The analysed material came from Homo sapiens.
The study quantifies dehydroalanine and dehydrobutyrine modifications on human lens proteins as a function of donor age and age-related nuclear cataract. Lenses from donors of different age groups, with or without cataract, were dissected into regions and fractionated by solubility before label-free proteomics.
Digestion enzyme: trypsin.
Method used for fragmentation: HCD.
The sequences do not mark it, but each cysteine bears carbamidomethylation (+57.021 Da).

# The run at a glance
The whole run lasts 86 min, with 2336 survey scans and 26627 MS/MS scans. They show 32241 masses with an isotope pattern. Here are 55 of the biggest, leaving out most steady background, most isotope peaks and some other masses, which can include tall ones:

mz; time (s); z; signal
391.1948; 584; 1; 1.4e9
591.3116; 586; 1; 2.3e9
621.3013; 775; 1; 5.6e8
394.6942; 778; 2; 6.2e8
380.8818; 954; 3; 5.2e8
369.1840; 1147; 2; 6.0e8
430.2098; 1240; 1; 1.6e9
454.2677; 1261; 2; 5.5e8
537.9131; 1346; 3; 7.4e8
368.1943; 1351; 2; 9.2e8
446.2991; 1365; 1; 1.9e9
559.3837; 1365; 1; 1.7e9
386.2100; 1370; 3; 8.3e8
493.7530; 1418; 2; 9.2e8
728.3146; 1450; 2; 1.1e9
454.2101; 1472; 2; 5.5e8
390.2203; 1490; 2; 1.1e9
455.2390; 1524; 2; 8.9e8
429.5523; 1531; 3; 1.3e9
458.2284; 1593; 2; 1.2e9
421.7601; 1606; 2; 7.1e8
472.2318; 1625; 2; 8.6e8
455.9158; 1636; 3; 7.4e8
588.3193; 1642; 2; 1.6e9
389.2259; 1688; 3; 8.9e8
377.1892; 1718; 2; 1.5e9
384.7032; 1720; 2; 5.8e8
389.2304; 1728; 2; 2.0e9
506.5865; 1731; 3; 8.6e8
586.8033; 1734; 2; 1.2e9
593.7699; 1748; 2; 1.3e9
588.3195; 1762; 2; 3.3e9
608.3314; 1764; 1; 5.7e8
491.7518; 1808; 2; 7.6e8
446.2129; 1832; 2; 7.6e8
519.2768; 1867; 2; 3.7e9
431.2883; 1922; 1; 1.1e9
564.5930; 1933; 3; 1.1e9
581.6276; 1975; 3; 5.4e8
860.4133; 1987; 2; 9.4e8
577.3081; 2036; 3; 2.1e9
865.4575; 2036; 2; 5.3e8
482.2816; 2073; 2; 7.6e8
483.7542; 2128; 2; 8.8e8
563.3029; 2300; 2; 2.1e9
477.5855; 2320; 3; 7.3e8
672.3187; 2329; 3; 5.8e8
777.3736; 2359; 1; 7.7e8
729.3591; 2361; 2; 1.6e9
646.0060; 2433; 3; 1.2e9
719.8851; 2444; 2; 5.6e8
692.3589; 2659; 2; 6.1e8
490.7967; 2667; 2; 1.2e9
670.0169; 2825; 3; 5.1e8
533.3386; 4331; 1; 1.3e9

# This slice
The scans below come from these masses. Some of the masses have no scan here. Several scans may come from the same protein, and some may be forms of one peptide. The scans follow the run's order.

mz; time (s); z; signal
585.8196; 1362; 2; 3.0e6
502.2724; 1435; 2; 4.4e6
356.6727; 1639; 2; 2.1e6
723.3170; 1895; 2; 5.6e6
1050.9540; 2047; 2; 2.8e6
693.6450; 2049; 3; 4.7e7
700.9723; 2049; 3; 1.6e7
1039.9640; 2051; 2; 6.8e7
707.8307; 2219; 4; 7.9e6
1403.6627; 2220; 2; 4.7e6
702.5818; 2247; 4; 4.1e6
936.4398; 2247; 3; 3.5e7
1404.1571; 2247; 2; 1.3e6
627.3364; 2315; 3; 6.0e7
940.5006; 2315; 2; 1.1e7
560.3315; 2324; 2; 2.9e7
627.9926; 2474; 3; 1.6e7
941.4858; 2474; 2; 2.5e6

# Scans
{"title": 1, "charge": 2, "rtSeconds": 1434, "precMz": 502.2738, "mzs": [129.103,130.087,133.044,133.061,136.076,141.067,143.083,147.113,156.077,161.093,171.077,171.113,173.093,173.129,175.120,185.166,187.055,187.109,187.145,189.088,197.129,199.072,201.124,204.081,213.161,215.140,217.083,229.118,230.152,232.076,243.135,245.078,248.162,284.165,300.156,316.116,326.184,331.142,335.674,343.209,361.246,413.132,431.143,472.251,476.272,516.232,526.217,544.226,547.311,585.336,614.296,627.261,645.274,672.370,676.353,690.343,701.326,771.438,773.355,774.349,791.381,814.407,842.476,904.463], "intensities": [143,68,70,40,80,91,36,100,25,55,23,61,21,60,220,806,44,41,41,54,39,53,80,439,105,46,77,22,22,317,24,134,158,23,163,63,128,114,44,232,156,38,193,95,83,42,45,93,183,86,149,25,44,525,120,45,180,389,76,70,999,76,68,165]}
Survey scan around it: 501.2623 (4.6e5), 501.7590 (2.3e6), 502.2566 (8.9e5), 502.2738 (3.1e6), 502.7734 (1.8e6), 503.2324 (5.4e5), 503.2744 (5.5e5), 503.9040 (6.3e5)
Fragment ions:
mz,ion
791.381,y7
185.166,a2
431.143,DEAN[Deamidated] internal
547.311,y5
904.463,y8
300.156,AN[Deamidated]L internal
248.162,y2
361.246,y3
129.103,y1-H2O
676.353,y6
213.161,b2
147.113,y1
476.272,y4
774.349,y7-NH3
130.087,y1-NH3
316.116,DEA internal
230.152,y2-H2O
Top candidate: VIDEAN[Deamidated]LTK
Estimated confidence: 0.90
Protein: Phakinin (BFSP2, Q13515)

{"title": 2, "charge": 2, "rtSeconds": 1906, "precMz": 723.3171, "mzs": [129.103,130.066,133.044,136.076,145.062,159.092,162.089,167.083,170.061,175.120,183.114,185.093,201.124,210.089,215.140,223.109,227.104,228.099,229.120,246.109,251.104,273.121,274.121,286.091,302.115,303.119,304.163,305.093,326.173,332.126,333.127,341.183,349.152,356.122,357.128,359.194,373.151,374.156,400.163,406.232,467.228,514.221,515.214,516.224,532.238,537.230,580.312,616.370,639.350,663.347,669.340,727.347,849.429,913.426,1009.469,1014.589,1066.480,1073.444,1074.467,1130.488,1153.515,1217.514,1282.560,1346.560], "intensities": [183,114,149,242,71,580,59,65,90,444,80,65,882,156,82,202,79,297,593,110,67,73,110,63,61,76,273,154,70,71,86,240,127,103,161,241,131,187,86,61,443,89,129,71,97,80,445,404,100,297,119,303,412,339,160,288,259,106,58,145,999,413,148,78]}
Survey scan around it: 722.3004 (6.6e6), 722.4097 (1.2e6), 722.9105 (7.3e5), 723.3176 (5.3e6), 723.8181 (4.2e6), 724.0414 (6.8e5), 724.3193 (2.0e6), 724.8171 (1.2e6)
Fragment ions:
mz,ion
1153.515,y9-CH4SO
201.124,a2
229.120,b2
159.092,immonium W
580.312,y4
175.120,y1
467.228,y3
1217.514,y9
849.429,y6-CH4SO
913.426,y6
727.347,y5
663.347,y5-CH4SO
304.163,y2
1066.480,y8-CH4SO
136.076,immonium Y
305.093,SGC internal
133.044,immonium C(cam)
1282.560,y10-CH4SO
1130.488,y8
537.230,y7 2+
1346.560,y10
145.062,SG internal
Top candidate: VESGCWM[Oxidation]LYER
Estimated confidence: 0.50
Runners-up: VESGCWM[Oxidation]IYER (0.50)
Protein: Gamma-crystallin C (CRYGC, P07315) (or a close relative)

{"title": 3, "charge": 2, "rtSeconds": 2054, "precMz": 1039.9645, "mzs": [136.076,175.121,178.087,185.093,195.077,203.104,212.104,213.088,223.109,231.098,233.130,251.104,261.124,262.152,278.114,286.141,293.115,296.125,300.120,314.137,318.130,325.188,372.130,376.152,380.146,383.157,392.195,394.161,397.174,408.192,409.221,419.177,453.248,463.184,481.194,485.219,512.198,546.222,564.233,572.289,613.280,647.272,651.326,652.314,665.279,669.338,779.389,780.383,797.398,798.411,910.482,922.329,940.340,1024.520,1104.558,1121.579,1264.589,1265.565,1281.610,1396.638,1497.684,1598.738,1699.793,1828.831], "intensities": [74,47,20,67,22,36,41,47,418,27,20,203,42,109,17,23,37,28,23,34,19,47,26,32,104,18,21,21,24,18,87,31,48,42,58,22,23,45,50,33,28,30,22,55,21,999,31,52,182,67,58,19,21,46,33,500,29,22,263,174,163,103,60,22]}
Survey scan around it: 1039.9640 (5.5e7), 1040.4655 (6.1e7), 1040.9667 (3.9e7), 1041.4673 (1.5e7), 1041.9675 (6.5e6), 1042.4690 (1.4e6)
Fragment ions:
mz,ion
669.338,y5
1121.579,y9
223.109,a2
1281.610,y10
251.104,b2
797.398,y6
1396.638,y11
1497.684,y12
262.152,y2
380.146,b3
1598.738,y13
409.221,y3
136.076,immonium Y
185.093,TT-H2O internal
1699.793,y14
481.194,b4
910.482,y7
652.314,y5-NH3
564.233,b5-H2O
453.248,PNLQ internal
325.188,PNL internal
213.088,ET-H2O internal
175.121,y1
1024.520,y8
463.184,b4-H2O
261.124,PY internal
212.104,PN internal
293.115,YE internal
203.104,TT internal
1104.558,y9-NH3
572.289,y4
376.152,YET-H2O internal
779.389,y6-H2O
419.177,TTTD internal
1264.589,y10-NH3
231.098,ET internal
300.120,TTD-H2O internal
485.219,CPNL internal
651.326,y5-H2O
1828.831,y15
665.279,b6-H2O
392.195,y3-NH3
940.340,b8-H2O
394.161,YET internal
233.130,PY-CO internal
318.130,TTD internal
408.192,PYF internal
Top candidate: SYETTTDCPNLQPYFSR
Estimated confidence: 0.99
Protein: Gamma-crystallin C (CRYGC, P07315)

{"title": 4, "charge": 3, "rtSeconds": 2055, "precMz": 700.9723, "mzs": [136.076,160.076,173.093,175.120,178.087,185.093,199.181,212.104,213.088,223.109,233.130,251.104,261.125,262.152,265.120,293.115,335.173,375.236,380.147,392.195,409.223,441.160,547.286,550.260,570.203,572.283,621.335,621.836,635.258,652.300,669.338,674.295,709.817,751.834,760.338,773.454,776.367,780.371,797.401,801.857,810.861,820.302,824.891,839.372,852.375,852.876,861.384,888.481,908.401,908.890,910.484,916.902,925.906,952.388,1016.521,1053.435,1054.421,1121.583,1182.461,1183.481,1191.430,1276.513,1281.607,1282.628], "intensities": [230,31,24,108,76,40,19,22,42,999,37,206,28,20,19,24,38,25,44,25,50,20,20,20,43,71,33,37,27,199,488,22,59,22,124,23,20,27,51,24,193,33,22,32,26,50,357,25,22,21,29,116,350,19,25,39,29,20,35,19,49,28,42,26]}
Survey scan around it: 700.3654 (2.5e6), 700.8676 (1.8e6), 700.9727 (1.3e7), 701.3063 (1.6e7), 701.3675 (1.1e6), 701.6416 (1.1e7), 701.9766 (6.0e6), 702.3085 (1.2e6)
Compared with scan 3, this peptide measures about 21.98 Da heavier. Shared peaks include scan 3's y2, y3, y4, y5, y6, y7, y9 and y10.
Fragment ions:
mz,ion
223.109,a2
669.338,y5
861.384,y14 2+
925.906,y15 2+
136.076,immonium Y
251.104,b2
810.861,y13 2+
760.338,y12 2+
916.902,y15-H2O 2+
175.120,y1
572.283,y4
709.817,y11 2+
797.401,y6
409.223,y3
852.876,y14-NH3 2+
1191.430,b10
380.147,b3
1281.607,y10
335.173,y5 2+
233.130,PY-CO internal
820.302,b7
910.484,y7
261.125,PY internal
780.371,y6-NH3
852.375,y14-H2O 2+
392.195,y3-NH3
801.857,y13-H2O 2+
293.115,YE internal
212.104,PN internal
441.160,TTTD[Cation:Na] internal
262.152,y2
1121.583,y9
265.120,YE-CO internal
Top candidate: SYETTTDCPNLQPYFSR plus a sodium ion in place of a proton (+21.982 Da), site not determined
Estimated confidence: 0.90
Protein: Gamma-crystallin C (CRYGC, P07315)

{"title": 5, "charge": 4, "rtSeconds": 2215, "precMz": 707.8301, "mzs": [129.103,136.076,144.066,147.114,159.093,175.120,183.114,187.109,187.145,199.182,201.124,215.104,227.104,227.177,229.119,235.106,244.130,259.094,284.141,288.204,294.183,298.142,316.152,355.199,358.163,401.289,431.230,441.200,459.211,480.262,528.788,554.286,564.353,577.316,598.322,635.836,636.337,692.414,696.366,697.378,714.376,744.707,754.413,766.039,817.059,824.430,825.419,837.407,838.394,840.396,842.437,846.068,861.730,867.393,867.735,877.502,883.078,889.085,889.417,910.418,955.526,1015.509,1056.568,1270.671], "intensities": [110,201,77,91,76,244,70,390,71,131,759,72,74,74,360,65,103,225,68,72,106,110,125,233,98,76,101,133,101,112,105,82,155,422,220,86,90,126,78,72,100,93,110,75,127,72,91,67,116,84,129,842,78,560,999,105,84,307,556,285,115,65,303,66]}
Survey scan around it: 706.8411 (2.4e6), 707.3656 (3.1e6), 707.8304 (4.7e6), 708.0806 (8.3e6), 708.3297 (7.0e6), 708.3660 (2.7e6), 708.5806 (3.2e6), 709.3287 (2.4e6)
Fragment ions:
mz,ion
201.124,a2
229.119,b2
910.418,y21 3+
175.120,y1
136.076,immonium Y
564.353,y4
692.414,y5
316.152,b3
838.394,y19 3+
298.142,b3-H2O
401.289,y3
159.093,immonium W
766.039,y17 3+
288.204,y2
Top candidate: VESGCWM[Oxidation]LYERPNYQGQQYLLR with a sodium ion in place of a proton (+21.982 Da); the site is not settled
Estimated confidence: 0.30
Runners-up: VESGCWMLYERP[Oxidation]NYQGQQYLLR, carrying a sodium ion in place of a proton (+21.982 Da) at an undetermined site (0.05)
Protein: Gamma-crystallin C (CRYGC, P07315), if the peptide is right

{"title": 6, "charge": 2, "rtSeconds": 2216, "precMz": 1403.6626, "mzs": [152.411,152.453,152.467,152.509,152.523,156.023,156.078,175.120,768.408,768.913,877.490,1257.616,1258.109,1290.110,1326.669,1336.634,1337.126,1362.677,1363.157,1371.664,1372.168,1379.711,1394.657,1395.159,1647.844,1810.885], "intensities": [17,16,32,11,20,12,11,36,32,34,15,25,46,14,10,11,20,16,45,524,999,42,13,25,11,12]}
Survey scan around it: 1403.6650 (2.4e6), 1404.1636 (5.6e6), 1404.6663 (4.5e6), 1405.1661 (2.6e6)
Fragment ions:
mz,ion
1372.168,precursor-CH4SO 2+ iso1
1371.664,precursor-CH4SO 2+
1379.711,y11
175.120,y1
768.913,y12 2+ iso1
768.408,y12 2+
1395.159,precursor-NH3 2+
1362.677,y11-NH3
877.490,y7
1394.657,precursor-H2O 2+
1810.885,y14-NH3
1647.844,y13-NH3
Top candidate: VESGCWM[Oxidation]LYERPNYQGQQYLLR
Estimated confidence: 0.60
Protein: Gamma-crystallin C (CRYGC, P07315), if the peptide is right

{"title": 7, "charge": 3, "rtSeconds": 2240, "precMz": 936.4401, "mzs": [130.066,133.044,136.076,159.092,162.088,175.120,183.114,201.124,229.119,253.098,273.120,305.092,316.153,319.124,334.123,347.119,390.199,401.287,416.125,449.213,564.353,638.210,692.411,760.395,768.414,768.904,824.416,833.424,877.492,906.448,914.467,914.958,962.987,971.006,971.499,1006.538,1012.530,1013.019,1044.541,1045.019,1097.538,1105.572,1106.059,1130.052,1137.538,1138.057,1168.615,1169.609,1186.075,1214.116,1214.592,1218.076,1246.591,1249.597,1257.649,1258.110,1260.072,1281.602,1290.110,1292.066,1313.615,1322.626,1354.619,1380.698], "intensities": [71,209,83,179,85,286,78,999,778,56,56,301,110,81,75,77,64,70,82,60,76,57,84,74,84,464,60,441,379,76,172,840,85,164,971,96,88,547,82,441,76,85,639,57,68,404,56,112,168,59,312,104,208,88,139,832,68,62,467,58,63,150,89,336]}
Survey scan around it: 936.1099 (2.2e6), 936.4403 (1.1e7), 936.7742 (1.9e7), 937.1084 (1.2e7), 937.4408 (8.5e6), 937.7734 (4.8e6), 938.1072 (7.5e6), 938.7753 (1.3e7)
Fragment ions:
mz,ion
201.124,a2
971.499,y15 2+
914.958,y14 2+
1258.110,y20-CH4SO 2+
229.119,b2
1106.059,y17-CH4SO 2+
1013.019,y16-CH4SO 2+
1290.110,y20 2+
768.904,y12 2+
833.424,y13 2+
1045.019,y16 2+
1138.057,y17 2+
877.492,y7
1380.698,y11
1214.592,y19-CH4SO 2+
305.092,SGC internal
175.120,y1
133.044,immonium C(cam)
1246.591,y19 2+
159.092,immonium W
1186.075,y18-CH4SO 2+
1322.626,y21-CH4SO 2+
1169.609,y9
316.153,b3
1218.076,y18 2+
1006.538,y8
1354.619,y21 2+
962.987,y15-NH3 2+
692.411,y5
136.076,immonium Y
319.124,CW-CO internal
347.119,CW internal
906.448,y14-NH3 2+
564.353,y4
334.123,WM[Oxidation] internal
760.395,y12-NH3 2+
401.287,y3
824.416,y13-H2O 2+
Top candidate: VESGCWM[Oxidation]LYERPNYQ[Deamidated]GQQYLLR
Estimated confidence: 0.85
Runners-up: VESGCWM[Oxidation]LYERPN[Deamidated]YQGQQYLLR (0.10)
Protein: Gamma-crystallin C (CRYGC, P07315)

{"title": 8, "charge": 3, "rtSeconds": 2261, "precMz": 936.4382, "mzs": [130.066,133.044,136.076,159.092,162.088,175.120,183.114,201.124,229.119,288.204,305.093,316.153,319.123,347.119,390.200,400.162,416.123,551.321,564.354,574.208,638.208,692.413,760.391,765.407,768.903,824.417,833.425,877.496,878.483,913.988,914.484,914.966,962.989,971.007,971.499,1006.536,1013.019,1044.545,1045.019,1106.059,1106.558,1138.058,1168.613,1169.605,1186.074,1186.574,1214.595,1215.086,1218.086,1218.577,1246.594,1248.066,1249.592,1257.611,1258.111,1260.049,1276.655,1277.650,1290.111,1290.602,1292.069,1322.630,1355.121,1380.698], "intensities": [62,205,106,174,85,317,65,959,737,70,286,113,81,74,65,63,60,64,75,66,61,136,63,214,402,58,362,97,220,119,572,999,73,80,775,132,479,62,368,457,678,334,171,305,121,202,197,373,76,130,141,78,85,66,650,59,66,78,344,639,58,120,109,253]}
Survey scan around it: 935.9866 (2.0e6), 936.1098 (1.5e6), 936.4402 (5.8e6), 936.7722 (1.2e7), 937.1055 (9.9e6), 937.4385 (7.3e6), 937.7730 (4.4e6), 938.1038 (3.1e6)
The same precursor as scan 7 and at about the same time. A modification may sit on another residue here, which would move the fragments between the two sites. Shared peaks include that scan's y13 2+, y14 2+, y15 2+, y16 2+, y17 2+, y18 2+, y19 2+ and y20 2+.
Fragment ions:
mz,ion
914.966,y14 2+
201.124,a2
971.499,y15 2+
229.119,b2
1106.558,y17-CH4SO 2+ iso1
1290.602,y20 2+ iso1
1013.019,y16-CH4SO 2+
1106.059,y17-CH4SO 2+
768.903,y12 2+
1045.019,y16 2+
833.425,y13 2+
1290.111,y20 2+
1138.058,y17 2+
175.120,y1
1169.605,y9
305.093,SGC internal
1380.698,y11
878.483,y7
133.044,immonium C(cam)
1186.574,y18-CH4SO 2+ iso1
159.092,immonium W
1246.594,y19 2+
692.413,y5
1006.536,y8
1218.577,y18 2+ iso1
1186.074,y18-CH4SO 2+
316.153,b3
136.076,immonium Y
319.123,CW-CO internal
1218.086,y18 2+
564.354,y4
347.119,CW internal
962.989,y15-NH3 2+
288.204,y2
760.391,y12-NH3 2+
824.417,y13-H2O 2+
Top candidate: VESGCWM[Oxidation]LYERPNYQGQ[Deamidated]QYLLR
Estimated confidence: 0.70
Runners-up: VESGCWM[Oxidation]LYERPNYQ[Deamidated]GQQYLLR (0.25)
Protein: Gamma-crystallin C (CRYGC, P07315)

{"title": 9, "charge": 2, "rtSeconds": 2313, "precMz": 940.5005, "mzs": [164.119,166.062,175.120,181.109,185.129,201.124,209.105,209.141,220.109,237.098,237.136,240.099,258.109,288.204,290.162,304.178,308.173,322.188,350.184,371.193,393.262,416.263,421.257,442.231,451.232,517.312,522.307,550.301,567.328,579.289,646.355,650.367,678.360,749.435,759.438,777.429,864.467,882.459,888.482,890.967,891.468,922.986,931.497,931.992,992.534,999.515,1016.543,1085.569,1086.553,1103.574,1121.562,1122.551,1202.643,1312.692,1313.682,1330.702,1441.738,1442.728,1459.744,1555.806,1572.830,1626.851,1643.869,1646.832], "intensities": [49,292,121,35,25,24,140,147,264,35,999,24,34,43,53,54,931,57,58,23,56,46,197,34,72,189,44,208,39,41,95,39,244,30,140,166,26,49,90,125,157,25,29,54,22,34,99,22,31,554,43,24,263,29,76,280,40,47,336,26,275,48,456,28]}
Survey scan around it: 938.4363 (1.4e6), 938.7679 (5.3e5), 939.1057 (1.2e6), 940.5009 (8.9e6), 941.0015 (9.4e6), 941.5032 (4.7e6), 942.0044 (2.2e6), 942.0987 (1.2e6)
Fragment ions:
mz,ion
237.136,b2
308.173,b3
1103.574,y9
1643.869,y14
1459.744,y12
1330.702,y11
1572.830,y13
1202.643,y10
678.360,b6
550.301,b5
421.257,b4
517.312,y4
777.429,b7
891.468,y15 2+ iso1
209.141,a2
759.438,y6
209.105,HA internal
890.967,y15 2+
175.120,y1
1016.543,y8
646.355,y5
888.482,y7
1313.682,y11-NH3
451.232,HALE internal
322.188,HAL internal
393.262,a4
931.992,precursor-NH3 2+
290.162,b3-H2O
882.459,y15-NH3 2+
1626.851,y14-NH3
1442.728,y12-NH3
416.263,y3
522.307,a5
1121.562,b10
288.204,y2
1441.738,y12-H2O
650.367,a6
181.109,HA-CO internal
442.231,ALEQ internal
999.515,y8-NH3
258.109,EQ internal
1086.553,y9-NH3
749.435,a7
1312.692,y11-H2O
931.497,precursor-H2O 2+
864.467,b8
1555.806,y13-NH3
185.129,AL internal
240.099,EQ-H2O internal
371.193,LEQ internal
1085.569,y9-H2O
Top candidate: VHALEQVSQELETQLR
Estimated confidence: 0.99
Protein: Phakinin (BFSP2, Q13515)

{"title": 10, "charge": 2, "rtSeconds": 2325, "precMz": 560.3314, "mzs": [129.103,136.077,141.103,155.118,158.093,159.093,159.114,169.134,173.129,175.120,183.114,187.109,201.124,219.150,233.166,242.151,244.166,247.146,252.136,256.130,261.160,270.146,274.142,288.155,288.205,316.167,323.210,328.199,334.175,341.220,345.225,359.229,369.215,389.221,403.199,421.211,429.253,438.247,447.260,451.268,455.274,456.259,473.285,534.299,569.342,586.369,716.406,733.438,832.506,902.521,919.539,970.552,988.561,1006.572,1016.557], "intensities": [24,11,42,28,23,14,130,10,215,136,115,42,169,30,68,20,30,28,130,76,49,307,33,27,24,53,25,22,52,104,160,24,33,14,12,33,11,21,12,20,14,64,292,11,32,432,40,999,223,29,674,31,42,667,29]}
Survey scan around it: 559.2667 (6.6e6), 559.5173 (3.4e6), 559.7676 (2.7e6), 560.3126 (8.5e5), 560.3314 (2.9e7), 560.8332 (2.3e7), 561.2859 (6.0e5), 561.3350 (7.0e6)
Fragment ions:
mz,ion
733.438,y6
919.539,y8
1006.572,y9
586.369,y5
270.146,b3-H2O
473.285,y4
832.506,y7
173.129,a2
201.124,b2
345.225,y3
175.120,y1
159.114,SV-CO internal
183.114,b2-H2O
256.130,SSV-H2O internal
233.166,FL-CO internal
456.259,y4-NH3
316.167,SVF-H2O internal
334.175,SVF internal
261.160,FL internal
988.561,y9-H2O
187.109,SV internal
716.406,y6-NH3
274.142,SSV internal
369.215,b4-H2O
421.211,SSVF internal
569.342,y5-NH3
219.150,VF-CO internal
902.521,y8-NH3
247.146,VF internal
288.155,b3
288.205,y2
158.093,y1-NH3
328.199,y3-NH3
242.151,LQ internal
451.268,y8-H2O 2+
455.274,y4-H2O
389.221,FLQ internal
447.260,SVFL internal
534.299,b5
Top candidate: ISSVFLQGLR
Estimated confidence: 0.99
Protein: Phakinin (BFSP2, Q13515)

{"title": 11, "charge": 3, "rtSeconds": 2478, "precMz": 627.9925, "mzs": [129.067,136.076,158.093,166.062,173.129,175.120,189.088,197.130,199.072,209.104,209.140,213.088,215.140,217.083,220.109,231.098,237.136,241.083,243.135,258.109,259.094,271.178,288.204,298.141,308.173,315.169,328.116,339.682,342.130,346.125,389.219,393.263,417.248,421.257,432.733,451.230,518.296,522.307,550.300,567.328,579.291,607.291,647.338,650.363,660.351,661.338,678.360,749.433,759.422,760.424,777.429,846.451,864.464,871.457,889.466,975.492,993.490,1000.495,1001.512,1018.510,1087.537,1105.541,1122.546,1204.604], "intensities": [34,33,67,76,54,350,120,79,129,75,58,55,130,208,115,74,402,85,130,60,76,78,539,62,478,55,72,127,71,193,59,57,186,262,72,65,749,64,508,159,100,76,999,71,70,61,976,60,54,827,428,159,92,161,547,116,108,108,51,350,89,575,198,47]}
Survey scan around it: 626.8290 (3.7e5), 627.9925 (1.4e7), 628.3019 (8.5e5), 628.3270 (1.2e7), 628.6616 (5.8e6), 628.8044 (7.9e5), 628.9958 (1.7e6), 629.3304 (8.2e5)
Compared with scan 9, the neutral mass is about 1.97 Da heavier. Shared peaks include scan 9's b3, b4, b5, b6, b7, b8, y1 and y2. Moved by the same mass: scan 9's y8 to 1018.510, y9 to 1105.541, y10 to 1204.604.
Fragment ions:
mz,ion
647.338,y5
678.360,b6
760.424,y6
518.296,y4
1105.541,y9
889.466,y7
288.204,y2
550.300,b5
308.173,b3
777.429,b7
237.136,b2
1018.510,y8
175.120,y1
421.257,b4
217.083,SQ[Deamidated] internal
1122.546,b10
346.125,SQ[Deamidated]E internal
417.248,y3
871.457,y7-H2O
846.451,b8-H2O
243.135,LE internal
215.140,LE-CO internal
199.072,SQ[Deamidated]-H2O internal
339.682,b6 2+
189.088,SQ[Deamidated]-CO internal
975.492,b9-H2O
1000.495,y8-H2O
864.464,b8
1087.537,y9-H2O
241.083,Q[Deamidated]E-H2O internal
271.178,y2-NH3
259.094,Q[Deamidated]E internal
209.104,HA internal
231.098,ET internal
432.733,b8 2+
328.116,SQ[Deamidated]E-H2O internal
650.363,a6
660.351,b6-H2O
158.093,y1-NH3
451.230,HALE internal
522.307,a5
661.338,b6-NH3
258.109,EQ internal
749.433,a7
389.219,b7 2+
209.140,a2
393.263,a4
213.088,ET-H2O internal
315.169,y5-H2O 2+
759.422,b7-H2O
1204.604,y10
Top candidate: VHALEQVSQ[Deamidated]ELETQ[Deamidated]LR
Estimated confidence: 0.99
Protein: Phakinin (BFSP2, Q13515)

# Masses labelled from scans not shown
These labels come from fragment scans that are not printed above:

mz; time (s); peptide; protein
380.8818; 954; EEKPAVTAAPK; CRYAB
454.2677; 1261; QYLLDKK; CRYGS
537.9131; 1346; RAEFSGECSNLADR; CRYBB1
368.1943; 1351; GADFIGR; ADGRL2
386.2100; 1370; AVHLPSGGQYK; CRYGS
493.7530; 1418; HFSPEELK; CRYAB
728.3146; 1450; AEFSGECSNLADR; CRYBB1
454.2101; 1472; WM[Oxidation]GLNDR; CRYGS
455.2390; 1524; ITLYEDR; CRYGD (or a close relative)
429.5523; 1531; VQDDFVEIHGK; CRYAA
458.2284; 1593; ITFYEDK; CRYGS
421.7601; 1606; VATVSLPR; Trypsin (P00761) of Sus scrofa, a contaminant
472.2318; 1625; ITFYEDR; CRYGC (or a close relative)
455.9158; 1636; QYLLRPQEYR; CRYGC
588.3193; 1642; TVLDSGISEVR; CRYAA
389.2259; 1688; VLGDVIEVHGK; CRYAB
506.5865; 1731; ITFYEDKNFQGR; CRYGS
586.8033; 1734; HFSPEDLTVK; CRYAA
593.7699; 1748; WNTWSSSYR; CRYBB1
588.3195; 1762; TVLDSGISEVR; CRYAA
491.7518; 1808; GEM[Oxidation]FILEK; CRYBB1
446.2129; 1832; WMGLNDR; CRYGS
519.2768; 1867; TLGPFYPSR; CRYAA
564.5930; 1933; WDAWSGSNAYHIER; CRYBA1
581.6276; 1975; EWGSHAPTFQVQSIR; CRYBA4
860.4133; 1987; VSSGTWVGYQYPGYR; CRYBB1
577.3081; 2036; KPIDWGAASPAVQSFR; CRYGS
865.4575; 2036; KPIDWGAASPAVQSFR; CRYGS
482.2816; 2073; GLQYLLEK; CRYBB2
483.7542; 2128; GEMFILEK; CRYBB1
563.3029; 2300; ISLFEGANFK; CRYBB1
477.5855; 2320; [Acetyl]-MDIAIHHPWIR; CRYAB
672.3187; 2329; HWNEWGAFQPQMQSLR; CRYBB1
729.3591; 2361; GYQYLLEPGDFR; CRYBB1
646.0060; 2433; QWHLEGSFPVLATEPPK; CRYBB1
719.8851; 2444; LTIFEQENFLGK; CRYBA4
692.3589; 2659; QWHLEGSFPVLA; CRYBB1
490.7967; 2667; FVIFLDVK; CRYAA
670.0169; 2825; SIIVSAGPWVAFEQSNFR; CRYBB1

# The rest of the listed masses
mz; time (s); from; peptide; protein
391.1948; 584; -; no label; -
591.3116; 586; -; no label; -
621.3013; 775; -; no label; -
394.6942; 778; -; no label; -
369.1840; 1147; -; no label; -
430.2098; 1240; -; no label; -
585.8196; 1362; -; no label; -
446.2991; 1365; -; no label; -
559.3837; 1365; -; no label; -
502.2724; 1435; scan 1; VIDEAN[Deamidated]LTK; BFSP2
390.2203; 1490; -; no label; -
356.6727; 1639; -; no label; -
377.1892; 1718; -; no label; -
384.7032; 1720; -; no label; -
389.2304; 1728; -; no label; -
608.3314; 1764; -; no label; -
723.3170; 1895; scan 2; VESGCWM[Oxidation]LYER (I or L uncertain); CRYGC (or a close relative)
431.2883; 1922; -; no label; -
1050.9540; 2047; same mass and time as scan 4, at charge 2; SYETTTDCPNLQPYFSR + a sodium ion in place of a proton (+21.982 Da) (site open); CRYGC
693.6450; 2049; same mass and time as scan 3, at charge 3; SYETTTDCPNLQPYFSR; CRYGC
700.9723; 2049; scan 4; SYETTTDCPNLQPYFSR and a sodium ion in place of a proton (+21.982 Da), position not fixed by the fragments; CRYGC
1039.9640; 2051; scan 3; SYETTTDCPNLQPYFSR; CRYGC
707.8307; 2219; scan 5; VESGCWM[Oxidation]LYERPNYQGQQYLLR with a sodium ion in place of a proton (+21.982 Da) (unlocalised) (only a guess); CRYGC, if the peptide is right
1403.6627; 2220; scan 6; VESGCWM[Oxidation]LYERPNYQGQQYLLR (uncertain); CRYGC, if the peptide is right
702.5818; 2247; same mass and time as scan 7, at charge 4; VESGCWM[Oxidation]LYERPNYQ[Deamidated]GQQYLLR (site uncertain); CRYGC
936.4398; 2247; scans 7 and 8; VESGCWM[Oxidation]LYERPNYQ[Deamidated]GQQYLLR (site uncertain); CRYGC
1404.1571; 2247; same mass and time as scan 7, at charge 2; VESGCWM[Oxidation]LYERPNYQ[Deamidated]GQQYLLR (site uncertain); CRYGC
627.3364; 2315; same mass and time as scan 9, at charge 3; VHALEQVSQELETQLR; BFSP2
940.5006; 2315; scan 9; VHALEQVSQELETQLR; BFSP2
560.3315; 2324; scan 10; ISSVFLQGLR; BFSP2
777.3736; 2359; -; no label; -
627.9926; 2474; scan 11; VHALEQVSQ[Deamidated]ELETQ[Deamidated]LR; BFSP2
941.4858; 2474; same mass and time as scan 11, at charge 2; VHALEQVSQ[Deamidated]ELETQ[Deamidated]LR; BFSP2
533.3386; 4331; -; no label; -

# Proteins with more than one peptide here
- Scans 1, 9, 10 and 11: 3 peptides of Phakinin (BFSP2, Q13515). These scans cover residues 80-89, 122-137 and 212-220 of its 415 residues.
- Scans 2, 3, 4, 7 and 8: 3 peptides of Gamma-crystallin C (CRYGC, P07315). These scans cover residues 16-32 and 38-59 of its 174 residues. 1 of the peptides could also come from a close relative. Scans 5 and 6 may belong here too.